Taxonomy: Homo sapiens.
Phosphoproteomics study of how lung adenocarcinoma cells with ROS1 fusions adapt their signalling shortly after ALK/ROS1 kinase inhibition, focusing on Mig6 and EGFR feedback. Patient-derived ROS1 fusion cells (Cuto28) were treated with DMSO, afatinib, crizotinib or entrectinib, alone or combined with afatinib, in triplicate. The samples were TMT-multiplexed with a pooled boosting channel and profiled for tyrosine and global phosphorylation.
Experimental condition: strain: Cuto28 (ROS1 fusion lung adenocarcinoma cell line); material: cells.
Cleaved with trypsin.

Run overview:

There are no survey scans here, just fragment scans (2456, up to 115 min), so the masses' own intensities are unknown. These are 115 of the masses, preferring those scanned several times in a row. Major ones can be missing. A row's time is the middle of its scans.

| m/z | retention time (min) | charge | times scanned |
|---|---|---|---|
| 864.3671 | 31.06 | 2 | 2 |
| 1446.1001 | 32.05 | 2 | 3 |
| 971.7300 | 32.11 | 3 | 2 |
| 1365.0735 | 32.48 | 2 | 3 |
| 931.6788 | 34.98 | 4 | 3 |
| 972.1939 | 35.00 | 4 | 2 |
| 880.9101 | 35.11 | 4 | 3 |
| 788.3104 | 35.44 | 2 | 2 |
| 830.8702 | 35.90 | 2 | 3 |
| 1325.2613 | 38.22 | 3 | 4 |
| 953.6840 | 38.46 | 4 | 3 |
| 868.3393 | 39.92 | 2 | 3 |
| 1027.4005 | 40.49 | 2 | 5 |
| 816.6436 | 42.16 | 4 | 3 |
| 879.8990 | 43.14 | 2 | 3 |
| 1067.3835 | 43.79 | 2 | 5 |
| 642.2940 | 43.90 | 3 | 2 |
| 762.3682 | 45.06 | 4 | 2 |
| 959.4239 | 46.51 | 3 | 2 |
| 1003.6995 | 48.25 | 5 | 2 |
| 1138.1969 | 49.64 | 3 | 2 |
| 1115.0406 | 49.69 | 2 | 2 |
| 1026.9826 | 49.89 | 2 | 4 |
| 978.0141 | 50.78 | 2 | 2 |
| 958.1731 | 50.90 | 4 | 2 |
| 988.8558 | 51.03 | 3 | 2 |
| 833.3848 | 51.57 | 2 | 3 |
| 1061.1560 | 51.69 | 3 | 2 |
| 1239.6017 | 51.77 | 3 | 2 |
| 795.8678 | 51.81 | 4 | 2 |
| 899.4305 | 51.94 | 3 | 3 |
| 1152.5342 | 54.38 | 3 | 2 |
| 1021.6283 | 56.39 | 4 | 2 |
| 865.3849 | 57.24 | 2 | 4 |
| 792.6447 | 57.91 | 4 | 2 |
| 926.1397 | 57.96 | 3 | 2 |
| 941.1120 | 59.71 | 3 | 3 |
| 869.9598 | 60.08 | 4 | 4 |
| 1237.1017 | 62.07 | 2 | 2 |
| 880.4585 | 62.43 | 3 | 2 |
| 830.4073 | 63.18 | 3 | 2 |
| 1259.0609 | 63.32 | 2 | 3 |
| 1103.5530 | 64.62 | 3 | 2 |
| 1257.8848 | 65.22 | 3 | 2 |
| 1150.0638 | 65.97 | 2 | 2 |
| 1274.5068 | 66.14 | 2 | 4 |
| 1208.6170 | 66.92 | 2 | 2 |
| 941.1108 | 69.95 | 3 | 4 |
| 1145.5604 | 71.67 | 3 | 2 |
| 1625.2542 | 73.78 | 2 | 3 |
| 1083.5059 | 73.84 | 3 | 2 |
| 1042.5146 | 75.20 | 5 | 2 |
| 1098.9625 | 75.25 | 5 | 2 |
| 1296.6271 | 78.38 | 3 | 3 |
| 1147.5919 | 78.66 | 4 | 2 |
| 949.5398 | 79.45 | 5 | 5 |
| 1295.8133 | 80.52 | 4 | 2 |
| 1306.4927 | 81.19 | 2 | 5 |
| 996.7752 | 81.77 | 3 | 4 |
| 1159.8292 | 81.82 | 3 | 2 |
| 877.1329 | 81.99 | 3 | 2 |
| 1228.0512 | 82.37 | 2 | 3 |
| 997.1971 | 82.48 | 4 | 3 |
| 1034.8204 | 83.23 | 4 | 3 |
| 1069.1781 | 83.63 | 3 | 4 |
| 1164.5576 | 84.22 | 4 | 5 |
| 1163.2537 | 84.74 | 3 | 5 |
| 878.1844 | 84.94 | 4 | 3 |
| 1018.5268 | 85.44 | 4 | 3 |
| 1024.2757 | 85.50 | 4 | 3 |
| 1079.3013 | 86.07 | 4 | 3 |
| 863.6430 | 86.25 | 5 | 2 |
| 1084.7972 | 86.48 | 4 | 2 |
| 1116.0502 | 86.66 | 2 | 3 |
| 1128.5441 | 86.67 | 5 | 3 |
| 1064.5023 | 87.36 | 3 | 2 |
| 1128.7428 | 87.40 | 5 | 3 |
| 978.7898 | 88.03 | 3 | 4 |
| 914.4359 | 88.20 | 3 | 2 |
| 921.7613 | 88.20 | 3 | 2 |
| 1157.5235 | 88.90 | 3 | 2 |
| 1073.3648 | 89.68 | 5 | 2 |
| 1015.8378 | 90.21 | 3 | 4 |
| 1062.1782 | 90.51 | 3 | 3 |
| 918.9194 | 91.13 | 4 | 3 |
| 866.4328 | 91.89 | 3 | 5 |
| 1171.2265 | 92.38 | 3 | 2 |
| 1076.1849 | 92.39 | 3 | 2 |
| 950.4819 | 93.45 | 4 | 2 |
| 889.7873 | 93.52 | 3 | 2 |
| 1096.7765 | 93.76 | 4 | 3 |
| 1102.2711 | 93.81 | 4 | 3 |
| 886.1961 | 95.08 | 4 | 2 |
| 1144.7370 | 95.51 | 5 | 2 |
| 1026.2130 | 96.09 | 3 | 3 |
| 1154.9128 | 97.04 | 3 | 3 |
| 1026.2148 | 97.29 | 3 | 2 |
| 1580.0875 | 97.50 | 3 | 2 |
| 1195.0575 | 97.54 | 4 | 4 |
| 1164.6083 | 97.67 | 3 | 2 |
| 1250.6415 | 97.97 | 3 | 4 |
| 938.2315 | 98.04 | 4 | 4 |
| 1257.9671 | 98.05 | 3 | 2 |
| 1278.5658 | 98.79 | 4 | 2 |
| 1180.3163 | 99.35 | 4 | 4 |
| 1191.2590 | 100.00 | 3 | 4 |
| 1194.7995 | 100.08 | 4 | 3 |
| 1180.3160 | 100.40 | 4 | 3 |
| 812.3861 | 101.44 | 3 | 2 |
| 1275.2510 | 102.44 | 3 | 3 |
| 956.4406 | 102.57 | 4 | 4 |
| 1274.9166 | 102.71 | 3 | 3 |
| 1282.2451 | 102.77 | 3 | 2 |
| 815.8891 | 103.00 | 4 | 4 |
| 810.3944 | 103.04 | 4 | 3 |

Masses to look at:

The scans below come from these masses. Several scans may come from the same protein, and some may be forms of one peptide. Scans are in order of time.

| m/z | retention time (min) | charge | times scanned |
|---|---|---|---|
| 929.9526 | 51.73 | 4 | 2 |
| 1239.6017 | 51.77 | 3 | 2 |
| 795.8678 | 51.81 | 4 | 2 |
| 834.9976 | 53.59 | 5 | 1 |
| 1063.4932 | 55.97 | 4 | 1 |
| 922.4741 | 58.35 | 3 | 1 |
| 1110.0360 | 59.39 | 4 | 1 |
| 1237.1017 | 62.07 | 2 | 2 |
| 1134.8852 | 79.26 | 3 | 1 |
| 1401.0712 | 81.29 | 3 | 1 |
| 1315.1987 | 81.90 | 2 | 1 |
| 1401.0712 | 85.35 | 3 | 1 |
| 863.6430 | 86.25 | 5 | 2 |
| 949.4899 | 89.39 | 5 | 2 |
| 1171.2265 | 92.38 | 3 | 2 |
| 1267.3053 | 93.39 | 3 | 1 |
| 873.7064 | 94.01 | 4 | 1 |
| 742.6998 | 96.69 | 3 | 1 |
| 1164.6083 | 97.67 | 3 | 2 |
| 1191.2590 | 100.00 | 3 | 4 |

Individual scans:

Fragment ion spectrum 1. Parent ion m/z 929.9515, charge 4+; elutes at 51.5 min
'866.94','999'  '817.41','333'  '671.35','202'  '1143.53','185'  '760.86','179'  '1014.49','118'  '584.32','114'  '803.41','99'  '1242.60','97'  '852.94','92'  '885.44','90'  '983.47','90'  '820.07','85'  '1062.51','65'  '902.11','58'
Rank 1: [TMTpro]-EPGRPTPTY[Phospho]HLVPNTSQSQVEEDVSSPPQR (confidence 75%); else [TMTpro]-EPGRPT[Phospho]PTYHLVPNTSQSQVEEDVSSPPQR (confidence 10%)
Fragment annotation (top candidate):
mz,ion
866.94,b12++
817.41,b11++
671.35,y6
1143.53,y10
760.86,b10++
1014.49,y9
584.32,y5
1242.60,y11
885.44,y8

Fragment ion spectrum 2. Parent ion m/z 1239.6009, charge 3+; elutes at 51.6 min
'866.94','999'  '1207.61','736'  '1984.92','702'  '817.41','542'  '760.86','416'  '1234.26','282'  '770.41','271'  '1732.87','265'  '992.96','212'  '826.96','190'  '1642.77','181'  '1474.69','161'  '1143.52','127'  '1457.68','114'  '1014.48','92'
Rank 1: [TMTpro]-EPGRPTPTY[Phospho]HLVPNTSQSQVEEDVSSPPQR (confidence 50%); else [TMTpro]-EPGRPT[Phospho]PTYHLVPNTSQSQVEEDVSSPPQR (confidence 10%)
Fragment annotation (top candidate):
mz,ion
866.94,b12++
1984.92,y18
817.41,b11++
760.86,b10++
770.41,y7
1732.87,b12
992.96,y18++
1143.52,y10
1457.68,y13
1014.48,y9

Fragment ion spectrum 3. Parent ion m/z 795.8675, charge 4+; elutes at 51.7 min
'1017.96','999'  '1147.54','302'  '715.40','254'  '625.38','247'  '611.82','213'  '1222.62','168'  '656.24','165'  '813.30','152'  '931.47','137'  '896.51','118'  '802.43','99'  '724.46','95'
Rank 1: [TMTpro]-SPPESESEPY[Phospho]TFSHPNNGDVSSK[TMTpro] (confidence 60%); else [TMTpro]-SPPESESEPYTFS[Phospho]HPNNGDVSSK[TMTpro] (confidence 20%); else [TMTpro]-SPPESESEPYT[Phospho]FSHPNNGDVSSK[TMTpro] (confidence 10%)
Fragment annotation (top candidate):
mz,ion
1147.54,b8
715.40,b4
625.38,y3
931.47,b6
802.43,b5
724.46,y4

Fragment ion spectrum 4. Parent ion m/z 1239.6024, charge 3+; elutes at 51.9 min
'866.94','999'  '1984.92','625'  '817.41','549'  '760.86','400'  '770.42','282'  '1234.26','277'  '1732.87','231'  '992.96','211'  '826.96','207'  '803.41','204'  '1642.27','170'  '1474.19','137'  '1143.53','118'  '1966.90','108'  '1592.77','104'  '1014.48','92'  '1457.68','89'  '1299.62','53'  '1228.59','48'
Rank 1: [TMTpro]-EPGRPTPTY[Phospho]HLVPNTSQSQVEEDVSSPPQR (confidence 80%); else [TMTpro]-EPGRPT[Phospho]PTYHLVPNTSQSQVEEDVSSPPQR (confidence 5%)
Fragment annotation (top candidate):
mz,ion
866.94,b12++
1984.92,y18
817.41,b11++
760.86,b10++
770.42,y7
1732.87,b12
992.96,y18++
1642.27,y29++
1474.19,b23++
1143.53,y10
1966.90,y18-H2O
1014.48,y9
1457.68,y13

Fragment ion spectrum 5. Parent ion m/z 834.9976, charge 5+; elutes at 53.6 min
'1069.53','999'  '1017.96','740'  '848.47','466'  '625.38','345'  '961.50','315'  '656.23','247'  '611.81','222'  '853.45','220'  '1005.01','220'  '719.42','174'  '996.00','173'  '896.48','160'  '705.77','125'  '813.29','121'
Rank 1: [TMTpro]-LATEEPPPRSPPESESEPY[Phospho]TFSHPNNGDVSSK[TMTpro] (confidence 75%); else [TMTpro]-LATEEPPPRSPPESESEPYTFS[Phospho]HPNNGDVSSK[TMTpro] (confidence 5%)
Fragment annotation (top candidate):
mz,ion
1069.53,b17++
848.47,b5
625.38,y3
961.50,b15++
853.45,b13++
1005.01,b16++
719.42,b4
996.00,b16-H2O++
896.48,y6
813.29,int. PY[Phospho]TFSH

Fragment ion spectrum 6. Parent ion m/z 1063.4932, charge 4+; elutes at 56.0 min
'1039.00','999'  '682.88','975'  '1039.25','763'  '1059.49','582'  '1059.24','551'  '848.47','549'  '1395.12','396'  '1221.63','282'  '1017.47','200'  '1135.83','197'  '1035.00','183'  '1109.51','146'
Rank 1: [TMTpro]-LATEEPPPRS[Phospho]PPESESEPY[Phospho]TFSHPNNGDVSSK[TMTpro] (confidence 45%); else [TMTpro]-LATEEPPPRS[Phospho]PPESESEPYTFS[Phospho]HPNNGDVSSK[TMTpro] (confidence 5%)
Fragment annotation (top candidate):
mz,ion
1039.00,parent-H3PO4++++
682.88,b10-H3PO4++
1039.25,parent-H3PO4++++ 13C
1059.49,parent-NH3++++ 13C
1059.24,parent-NH3++++
848.47,b5
1395.12,y22++
1221.63,y9
1017.47,y15++
1109.51,b17++

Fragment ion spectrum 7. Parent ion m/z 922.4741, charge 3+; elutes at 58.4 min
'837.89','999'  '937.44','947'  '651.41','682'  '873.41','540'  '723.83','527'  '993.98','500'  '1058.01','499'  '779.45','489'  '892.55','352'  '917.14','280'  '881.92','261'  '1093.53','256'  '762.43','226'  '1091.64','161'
Rank 1: [TMTpro]-ARQY[Phospho]TSPEEIDAQLQAEK[TMTpro] (confidence 90%)
Fragment annotation:
mz,ion
837.89,b11++
937.44,b13++
651.41,y3
873.41,b12++
723.83,b9++
993.98,b14++
1058.01,b15++
779.45,y4
892.55,y5
1093.53,b16++
762.43,y4-NH3
1091.64,y7

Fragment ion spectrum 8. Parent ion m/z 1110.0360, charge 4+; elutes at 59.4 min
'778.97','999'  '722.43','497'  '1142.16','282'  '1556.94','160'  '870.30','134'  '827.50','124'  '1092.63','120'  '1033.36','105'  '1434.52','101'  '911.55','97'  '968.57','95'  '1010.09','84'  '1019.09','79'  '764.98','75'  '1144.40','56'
Rank 1: [TMTpro]-K[TMTpro]HQVVQDLPPANTFVGTGDTTSTGSEQYSDY[Phospho]SYR (confidence 55%); else [TMTpro]-K[TMTpro]HQVVQDLPPANTFVGTGDTTSTGSEQYSDYSY[Phospho]R (confidence 35%)
Fragment annotation (top candidate):
mz,ion
778.97,b8++
722.43,b7++
1142.16,b15++
1556.94,b8
870.30,y6
827.50,b9++
1092.63,b14++
1033.36,y7
1434.52,y11
911.55,b11++
968.57,b12++
1010.09,b13-H2O++
1019.09,b13++
1144.40,y8-NH3

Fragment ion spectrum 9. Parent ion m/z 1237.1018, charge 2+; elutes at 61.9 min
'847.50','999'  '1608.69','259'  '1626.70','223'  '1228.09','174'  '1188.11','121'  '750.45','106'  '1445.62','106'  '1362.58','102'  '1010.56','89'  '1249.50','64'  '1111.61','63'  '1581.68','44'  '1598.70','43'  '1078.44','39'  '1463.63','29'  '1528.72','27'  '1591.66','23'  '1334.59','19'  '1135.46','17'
Rank 1: [TMTpro]-GQESEY[Phospho]GNITYPPAMK[TMTpro] (confidence 85%); else [TMTpro]-GQES[Phospho]EYGNITYPPAMK[TMTpro] (confidence 5%)
Fragment annotation (top candidate):
mz,ion
847.50,y5
1608.69,b11-H2O
1626.70,b11
1228.09,parent-H2O++
1188.11,parent-H3PO4++
750.45,y4
1445.62,b10-H2O
1362.58,b9
1010.56,y6
1249.50,b8
1111.61,y7
1598.70,a11
1078.44,b6
1463.63,b10
1334.59,a9
1135.46,b7

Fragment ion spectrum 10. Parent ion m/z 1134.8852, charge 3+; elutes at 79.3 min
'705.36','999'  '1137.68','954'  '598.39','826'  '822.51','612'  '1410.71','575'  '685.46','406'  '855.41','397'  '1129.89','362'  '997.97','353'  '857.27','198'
Rank 1: [TMTpro]-VPLAHPEDMDPSDNY[Phospho]AEPIDTIFK[TMTpro] (confidence 55%)
Fragment annotation:
mz,ion
705.36,b10++
1137.68,y7
598.39,y2
822.51,b5
685.46,b4

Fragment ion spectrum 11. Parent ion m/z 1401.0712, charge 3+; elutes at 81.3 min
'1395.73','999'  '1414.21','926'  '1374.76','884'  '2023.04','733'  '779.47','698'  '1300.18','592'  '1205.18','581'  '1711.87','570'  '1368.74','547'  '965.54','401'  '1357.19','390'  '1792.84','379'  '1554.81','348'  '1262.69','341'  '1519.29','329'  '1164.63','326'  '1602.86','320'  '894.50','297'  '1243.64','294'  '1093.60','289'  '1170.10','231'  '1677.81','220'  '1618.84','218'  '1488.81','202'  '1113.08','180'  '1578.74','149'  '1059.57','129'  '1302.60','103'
Rank 1: [Acetyl]-AQQAADK[TMTpro]Y[Phospho]LYVDK[TMTpro]NFINNPLAQADWAAK[TMTpro] (confidence 85%); else [Acetyl]-AQQAADK[TMTpro]YLY[Phospho]VDK[TMTpro]NFINNPLAQADWAAK[TMTpro] (confidence 10%)
Fragment annotation (top candidate):
mz,ion
1414.21,b18++
1374.76,y10
779.47,y4
1300.18,b16++
1205.18,y16++
1711.87,b24++
965.54,y6
1357.19,b17++
1792.84,b12
1554.81,b21++
1262.69,y17++
1519.29,b20++
1164.63,y8
1602.86,y12
894.50,y5
1243.64,b15++
1093.60,y7
1170.10,b14++
1677.81,b11
1618.84,b22++
1488.81,y11
1113.08,b13++
1578.74,b10
1059.57,b7
1302.60,b8

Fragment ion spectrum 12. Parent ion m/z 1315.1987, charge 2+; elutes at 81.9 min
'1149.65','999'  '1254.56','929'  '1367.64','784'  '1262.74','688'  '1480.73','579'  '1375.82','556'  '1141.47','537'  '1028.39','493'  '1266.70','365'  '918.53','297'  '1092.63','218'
Rank 1: [TMTpro]-SY[Phospho]DYDLIIIGGGSGGLAAAK[TMTpro] (confidence 45%); else [TMTpro]-SYDY[Phospho]DLIIIGGGSGGLAAAK[TMTpro] (confidence 45%)
Fragment annotation (top candidate):
mz,ion
1149.65,y11
1254.56,b7
1367.64,b8
1262.74,y12
1480.73,b9
1375.82,y13
1141.47,b6
1028.39,b5
1092.63,y10

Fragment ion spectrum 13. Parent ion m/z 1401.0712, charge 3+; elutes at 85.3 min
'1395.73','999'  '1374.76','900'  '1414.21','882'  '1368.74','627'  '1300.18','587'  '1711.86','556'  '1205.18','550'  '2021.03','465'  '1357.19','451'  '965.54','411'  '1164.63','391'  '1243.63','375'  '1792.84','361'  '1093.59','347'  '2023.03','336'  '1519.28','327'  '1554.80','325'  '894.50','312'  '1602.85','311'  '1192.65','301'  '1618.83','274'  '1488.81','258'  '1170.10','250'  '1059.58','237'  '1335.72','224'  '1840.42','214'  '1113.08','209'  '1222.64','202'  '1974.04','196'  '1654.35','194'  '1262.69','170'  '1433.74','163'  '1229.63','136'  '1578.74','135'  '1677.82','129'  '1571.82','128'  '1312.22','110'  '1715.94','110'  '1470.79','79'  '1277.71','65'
The same precursor as scan 11, but 4 min later. A modification may sit on another residue here, which would move the fragments between the two sites. Shared peaks include scan 11's y6, y7, y8, y10, y11, y12, y16++ and y17++.
Rank 1: [Acetyl]-AQQAADK[TMTpro]YLY[Phospho]VDK[TMTpro]NFINNPLAQADWAAK[TMTpro] (confidence 99%)
Fragment annotation:
mz,ion
1374.76,y10
1414.21,b18++
1300.18,b16++
1711.86,b24++
1205.18,y16++
1357.19,b17++
965.54,y6
1164.63,y8
1243.63,b15++
1792.84,b12
1093.59,y7
1519.28,b20++
1554.80,b21++
894.50,y5
1602.85,y12
1618.83,b22++
1488.81,y11
1170.10,b14++
1059.58,b7
1335.72,b9
1840.42,b26++
1113.08,b13++
1222.64,b8
1654.35,b23++
1262.69,y17++
1433.74,y19++
1578.74,b10
1677.82,b11
1571.82,y21++
1312.22,y18++
1715.94,y13
1470.79,y11-H2O
1277.71,y9

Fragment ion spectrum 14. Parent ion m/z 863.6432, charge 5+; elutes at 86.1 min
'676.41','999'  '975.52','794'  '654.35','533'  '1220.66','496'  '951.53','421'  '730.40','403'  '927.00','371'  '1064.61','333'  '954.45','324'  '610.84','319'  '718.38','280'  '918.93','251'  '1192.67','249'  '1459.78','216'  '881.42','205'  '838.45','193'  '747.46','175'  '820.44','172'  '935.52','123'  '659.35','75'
Rank 1: [TMTpro]-AFMPSILQNETY[Phospho]GALLSGSPPPAQPAAPSTTSAPPLPPR (confidence 85%)
Fragment annotation:
mz,ion
676.41,y6
975.52,y20++
1220.66,y12
951.53,b6
730.40,y15++
927.00,y19++
1064.61,b7
1192.67,b8
1459.78,y15
838.45,b5
820.44,b5-H2O
935.52,y9

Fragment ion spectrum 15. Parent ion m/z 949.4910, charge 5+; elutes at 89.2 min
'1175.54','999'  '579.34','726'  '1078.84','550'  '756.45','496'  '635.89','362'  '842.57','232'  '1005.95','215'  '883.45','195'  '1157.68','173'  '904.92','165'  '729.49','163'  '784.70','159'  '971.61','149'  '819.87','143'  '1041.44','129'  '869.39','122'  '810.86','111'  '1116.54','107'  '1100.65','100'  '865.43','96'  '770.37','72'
Rank 1: [TMTpro]-IIPTLEEGLQLPSPTATSQLPLESDAVEC[Carbamidomethyl]LNYQHY[Phospho]K[TMTpro] (confidence 65%); else [TMTpro]-IIPTLEEGLQLPSPTATSQLPLESDAVEC[Carbamidomethyl]LNY[Phospho]QHYK[TMTpro] (confidence 25%)
Fragment annotation (top candidate):
mz,ion
1175.54,y16++
842.57,b5
1005.95,y13++
1157.68,b8
904.92,y11++
729.49,b4
971.61,b6
819.87,y9++
869.39,y10++
810.86,y9-H2O++
1100.65,b7

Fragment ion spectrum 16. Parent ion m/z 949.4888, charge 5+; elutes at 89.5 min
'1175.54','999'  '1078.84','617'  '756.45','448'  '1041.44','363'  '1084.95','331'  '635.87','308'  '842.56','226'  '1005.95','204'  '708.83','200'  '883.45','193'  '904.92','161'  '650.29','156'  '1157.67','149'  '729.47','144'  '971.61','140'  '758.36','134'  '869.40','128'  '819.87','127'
Rank 1: [TMTpro]-IIPTLEEGLQLPSPTATSQLPLESDAVEC[Carbamidomethyl]LNYQHY[Phospho]K[TMTpro] (confidence 60%); else [TMTpro]-IIPTLEEGLQLPSPTATSQLPLESDAVEC[Carbamidomethyl]LNY[Phospho]QHYK[TMTpro] (confidence 25%)
Fragment annotation (top candidate):
mz,ion
1175.54,y16++
842.56,b5
1005.95,y13++
904.92,y11++
1157.67,b8
971.61,b6
869.40,y10++
819.87,y9++

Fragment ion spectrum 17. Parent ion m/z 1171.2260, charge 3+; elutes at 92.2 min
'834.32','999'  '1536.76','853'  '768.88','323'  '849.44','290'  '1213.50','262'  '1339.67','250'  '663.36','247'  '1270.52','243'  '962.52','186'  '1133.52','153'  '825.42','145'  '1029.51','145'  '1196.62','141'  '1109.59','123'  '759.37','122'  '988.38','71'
Rank 1: [Acetyl]-AAY[Phospho]SYRPGPGAGPGPAAGAALPDQSFLWNVFQR (confidence 55%); else [Acetyl]-AAYSY[Phospho]RPGPGAGPGPAAGAALPDQSFLWNVFQR (confidence 25%); else [Acetyl]-AAYS[Phospho]YRPGPGAGPGPAAGAALPDQSFLWNVFQR (confidence 10%)
Fragment annotation (top candidate):
mz,ion
834.32,b6
1536.76,y12
768.88,y12++
849.44,y6
1213.50,b11
1339.67,y27++
663.36,y5
1270.52,b12
962.52,y7
825.42,y13++
1196.62,y9
1109.59,y8

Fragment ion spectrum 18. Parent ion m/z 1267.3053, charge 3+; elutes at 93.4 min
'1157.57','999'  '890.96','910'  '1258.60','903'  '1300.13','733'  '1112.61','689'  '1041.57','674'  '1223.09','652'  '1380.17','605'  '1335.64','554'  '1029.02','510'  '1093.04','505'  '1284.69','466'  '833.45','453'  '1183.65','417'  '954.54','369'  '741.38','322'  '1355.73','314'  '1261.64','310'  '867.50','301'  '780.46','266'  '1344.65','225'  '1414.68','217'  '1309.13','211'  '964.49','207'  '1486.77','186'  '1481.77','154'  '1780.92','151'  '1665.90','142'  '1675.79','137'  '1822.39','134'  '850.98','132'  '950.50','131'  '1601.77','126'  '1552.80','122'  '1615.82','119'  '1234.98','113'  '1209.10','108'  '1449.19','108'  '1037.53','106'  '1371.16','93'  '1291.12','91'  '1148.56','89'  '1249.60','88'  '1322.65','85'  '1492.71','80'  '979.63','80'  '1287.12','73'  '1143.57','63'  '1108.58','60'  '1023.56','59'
Rank 1: [TMTpro]-EK[TMTpro]LC[Carbamidomethyl]Y[Phospho]VALDFEQEMATAASSSSLEK[TMTpro] (confidence 99%)
Fragment annotation:
mz,ion
1157.57,b13++
890.96,b9++
1258.60,b15++
1300.13,b16-H2O++
1112.61,y8
1041.57,y7
1223.09,b14++
1380.17,b18++
1335.64,b17-H2O++
1029.02,b11++
1093.04,b12++
1284.69,y10
833.45,b8++
1183.65,y9
954.54,y6
741.38,b6++
1355.73,y11
1261.64,parent-NH3+++
867.50,y5
1344.65,b17++
1414.68,b19-H2O++
1309.13,b16++
964.49,b10++
1486.77,y12
1481.77,b6
1780.92,b9
1665.90,b8
1601.77,b23-H2O++
1552.80,b7
1615.82,y13
1371.16,b18-H2O++
1148.56,b13-H2O++
1249.60,b15-H2O++
979.63,b3
1023.56,y7-H2O

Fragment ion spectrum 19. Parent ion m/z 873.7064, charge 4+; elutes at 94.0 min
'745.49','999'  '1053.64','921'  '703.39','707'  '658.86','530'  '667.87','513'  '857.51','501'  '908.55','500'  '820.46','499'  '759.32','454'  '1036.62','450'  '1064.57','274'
Rank 1: [TMTpro]-VDLIYQNTTAMTIY[Phospho]ENLAPVTTFGK[TMTpro] (confidence 55%)
Fragment annotation:
mz,ion
745.49,b4
1053.64,y7
857.51,y5
908.55,b5
1036.62,b6

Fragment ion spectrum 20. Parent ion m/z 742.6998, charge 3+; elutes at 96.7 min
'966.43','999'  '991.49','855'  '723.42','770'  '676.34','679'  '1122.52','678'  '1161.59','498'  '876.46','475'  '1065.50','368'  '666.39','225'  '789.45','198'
Rank 1: [TMTpro]-VDFGY[Phospho]VGIDSILEQMR (confidence 90%)
Fragment annotation:
mz,ion
966.43,b5
991.49,y8
676.34,y5
1122.52,b7
1161.59,y10
876.46,y7
1065.50,b6

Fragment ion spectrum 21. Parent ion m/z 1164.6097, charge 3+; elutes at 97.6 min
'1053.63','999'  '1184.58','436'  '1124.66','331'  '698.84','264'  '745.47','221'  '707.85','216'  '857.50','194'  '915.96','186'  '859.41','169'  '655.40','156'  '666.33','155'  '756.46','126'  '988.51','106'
Rank 1: [TMTpro]-VDLIY[Phospho]QNTTAMTIYENLAPVTTFGK[TMTpro] (confidence 85%)
Fragment annotation:
mz,ion
1053.63,y7
1124.66,y8
745.47,b4
857.50,y5
655.40,y3
756.46,y4
988.51,b5

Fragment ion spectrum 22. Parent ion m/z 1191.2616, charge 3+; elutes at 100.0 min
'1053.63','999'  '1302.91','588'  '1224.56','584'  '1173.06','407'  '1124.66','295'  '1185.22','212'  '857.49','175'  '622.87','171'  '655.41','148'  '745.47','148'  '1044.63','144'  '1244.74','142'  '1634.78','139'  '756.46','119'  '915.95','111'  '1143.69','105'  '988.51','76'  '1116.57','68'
Compared with scan 21, this peptide measures about 79.96 Da heavier. Shared peaks include scan 21's b4, b5, y3, y4, y5, y7 and y8.
Rank 1: [TMTpro]-VDLIY[Phospho]QNTTAMTIY[Phospho]ENLAPVTTFGK[TMTpro] (confidence 75%); else [TMTpro]-VDLIY[Phospho]QNTTAMT[Phospho]IYENLAPVTTFGK[TMTpro] (confidence 5%)
Fragment annotation (top candidate):
mz,ion
1053.63,y7
1124.66,y8
857.49,y5
655.41,y3
745.47,b4
1634.78,b11
756.46,y4
988.51,b5
1116.57,b6

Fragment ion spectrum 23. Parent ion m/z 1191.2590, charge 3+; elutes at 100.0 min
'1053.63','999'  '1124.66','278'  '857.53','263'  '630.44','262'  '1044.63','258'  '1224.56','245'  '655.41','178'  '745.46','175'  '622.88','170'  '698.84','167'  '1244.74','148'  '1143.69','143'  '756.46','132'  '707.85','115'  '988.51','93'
Rank 1: [TMTpro]-VDLIY[Phospho]QNTTAMTIY[Phospho]ENLAPVTTFGK[TMTpro] (confidence 35%); else [TMTpro]-VDLIY[Phospho]QNT[Phospho]TAMTIYENLAPVTTFGK[TMTpro] (confidence 10%); else [TMTpro]-VDLIY[Phospho]QNTT[Phospho]AMTIYENLAPVTTFGK[TMTpro] (confidence 5%); else [TMTpro]-VDLIY[Phospho]QNTTAMT[Phospho]IYENLAPVTTFGK[TMTpro] (confidence 5%)
Fragment annotation (top candidate):
mz,ion
1053.63,y7
1124.66,y8
655.41,y3
756.46,y4
988.51,b5

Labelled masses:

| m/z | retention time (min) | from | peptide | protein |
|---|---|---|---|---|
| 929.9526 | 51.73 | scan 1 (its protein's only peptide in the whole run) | [TMTpro]-EPGRPTPTY[Phospho]HLVPNTSQSQVEEDVSSPPQR (site uncertain) | SLC7A6 (rests on one peptide) |
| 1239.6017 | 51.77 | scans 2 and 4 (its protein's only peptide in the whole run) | [TMTpro]-EPGRPTPTY[Phospho]HLVPNTSQSQVEEDVSSPPQR (site uncertain) | SLC7A6 (rests on one peptide) |
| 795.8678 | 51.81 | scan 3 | [TMTpro]-SPPESESEPY[Phospho]TFSHPNNGDVSSK[TMTpro] (site uncertain) | CDCP1 |
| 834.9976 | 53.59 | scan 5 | [TMTpro]-LATEEPPPRSPPESESEPY[Phospho]TFSHPNNGDVSSK[TMTpro] (uncertain) | CDCP1, if the peptide is right |
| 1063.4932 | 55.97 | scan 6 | [TMTpro]-LATEEPPPRS[Phospho]PPESESEPY[Phospho]TFSHPNNGDVSSK[TMTpro] (only a guess) | CDCP1, if the peptide is right |
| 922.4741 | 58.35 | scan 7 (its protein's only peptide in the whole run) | [TMTpro]-ARQY[Phospho]TSPEEIDAQLQAEK[TMTpro] | PDAP1 (rests on one peptide) |
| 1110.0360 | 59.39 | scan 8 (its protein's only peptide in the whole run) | [TMTpro]-K[TMTpro]HQVVQDLPPANTFVGTGDTTSTGSEQYSDY[Phospho]SYR (site uncertain) | PCDH1 (rests on one peptide) |
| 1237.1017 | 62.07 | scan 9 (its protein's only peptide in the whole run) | [TMTpro]-GQESEY[Phospho]GNITYPPAMK[TMTpro] (site uncertain) | PTPN6 (rests on one peptide) |
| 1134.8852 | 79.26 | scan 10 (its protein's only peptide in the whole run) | [TMTpro]-VPLAHPEDMDPSDNY[Phospho]AEPIDTIFK[TMTpro] (uncertain) | ARHGAP5, if the peptide is right (rests on one peptide) |
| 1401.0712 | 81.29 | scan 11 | [Acetyl]-AQQAADK[TMTpro]Y[Phospho]LYVDK[TMTpro]NFINNPLAQADWAAK[TMTpro] (site uncertain) | MYH9 |
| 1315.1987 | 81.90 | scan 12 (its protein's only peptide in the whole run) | [TMTpro]-SY[Phospho]DYDLIIIGGGSGGLAAAK[TMTpro] (site uncertain) | TXNRD1 (rests on one peptide) |
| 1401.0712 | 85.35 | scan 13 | [Acetyl]-AQQAADK[TMTpro]YLY[Phospho]VDK[TMTpro]NFINNPLAQADWAAK[TMTpro] | MYH9 |
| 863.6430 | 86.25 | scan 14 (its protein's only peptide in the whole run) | [TMTpro]-AFMPSILQNETY[Phospho]GALLSGSPPPAQPAAPSTTSAPPLPPR | ASAP2 (rests on one peptide) |
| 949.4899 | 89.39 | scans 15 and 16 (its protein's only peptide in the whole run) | [TMTpro]-IIPTLEEGLQLPSPTATSQLPLESDAVEC[Carbamidomethyl]LNYQHY[Phospho]K[TMTpro] (site uncertain) | HNRNPK (rests on one peptide) |
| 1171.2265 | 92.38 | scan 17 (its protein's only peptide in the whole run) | [Acetyl]-AAY[Phospho]SYRPGPGAGPGPAAGAALPDQSFLWNVFQR (site uncertain) | PDCD6 (rests on one peptide) |
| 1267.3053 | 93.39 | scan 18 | [TMTpro]-EK[TMTpro]LC[Carbamidomethyl]Y[Phospho]VALDFEQEMATAASSSSLEK[TMTpro] | ACTG1 (or a close relative) |
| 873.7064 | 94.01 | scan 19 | [TMTpro]-VDLIYQNTTAMTIY[Phospho]ENLAPVTTFGK[TMTpro] (uncertain) | PTPRJ, if the peptide is right |
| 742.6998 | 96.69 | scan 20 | [TMTpro]-VDFGY[Phospho]VGIDSILEQMR | SEPTIN9 |
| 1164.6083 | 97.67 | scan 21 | [TMTpro]-VDLIY[Phospho]QNTTAMTIYENLAPVTTFGK[TMTpro] | PTPRJ |
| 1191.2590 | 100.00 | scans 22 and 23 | [TMTpro]-VDLIY[Phospho]QNTTAMTIY[Phospho]ENLAPVTTFGK[TMTpro] (uncertain) | PTPRJ, if the peptide is right |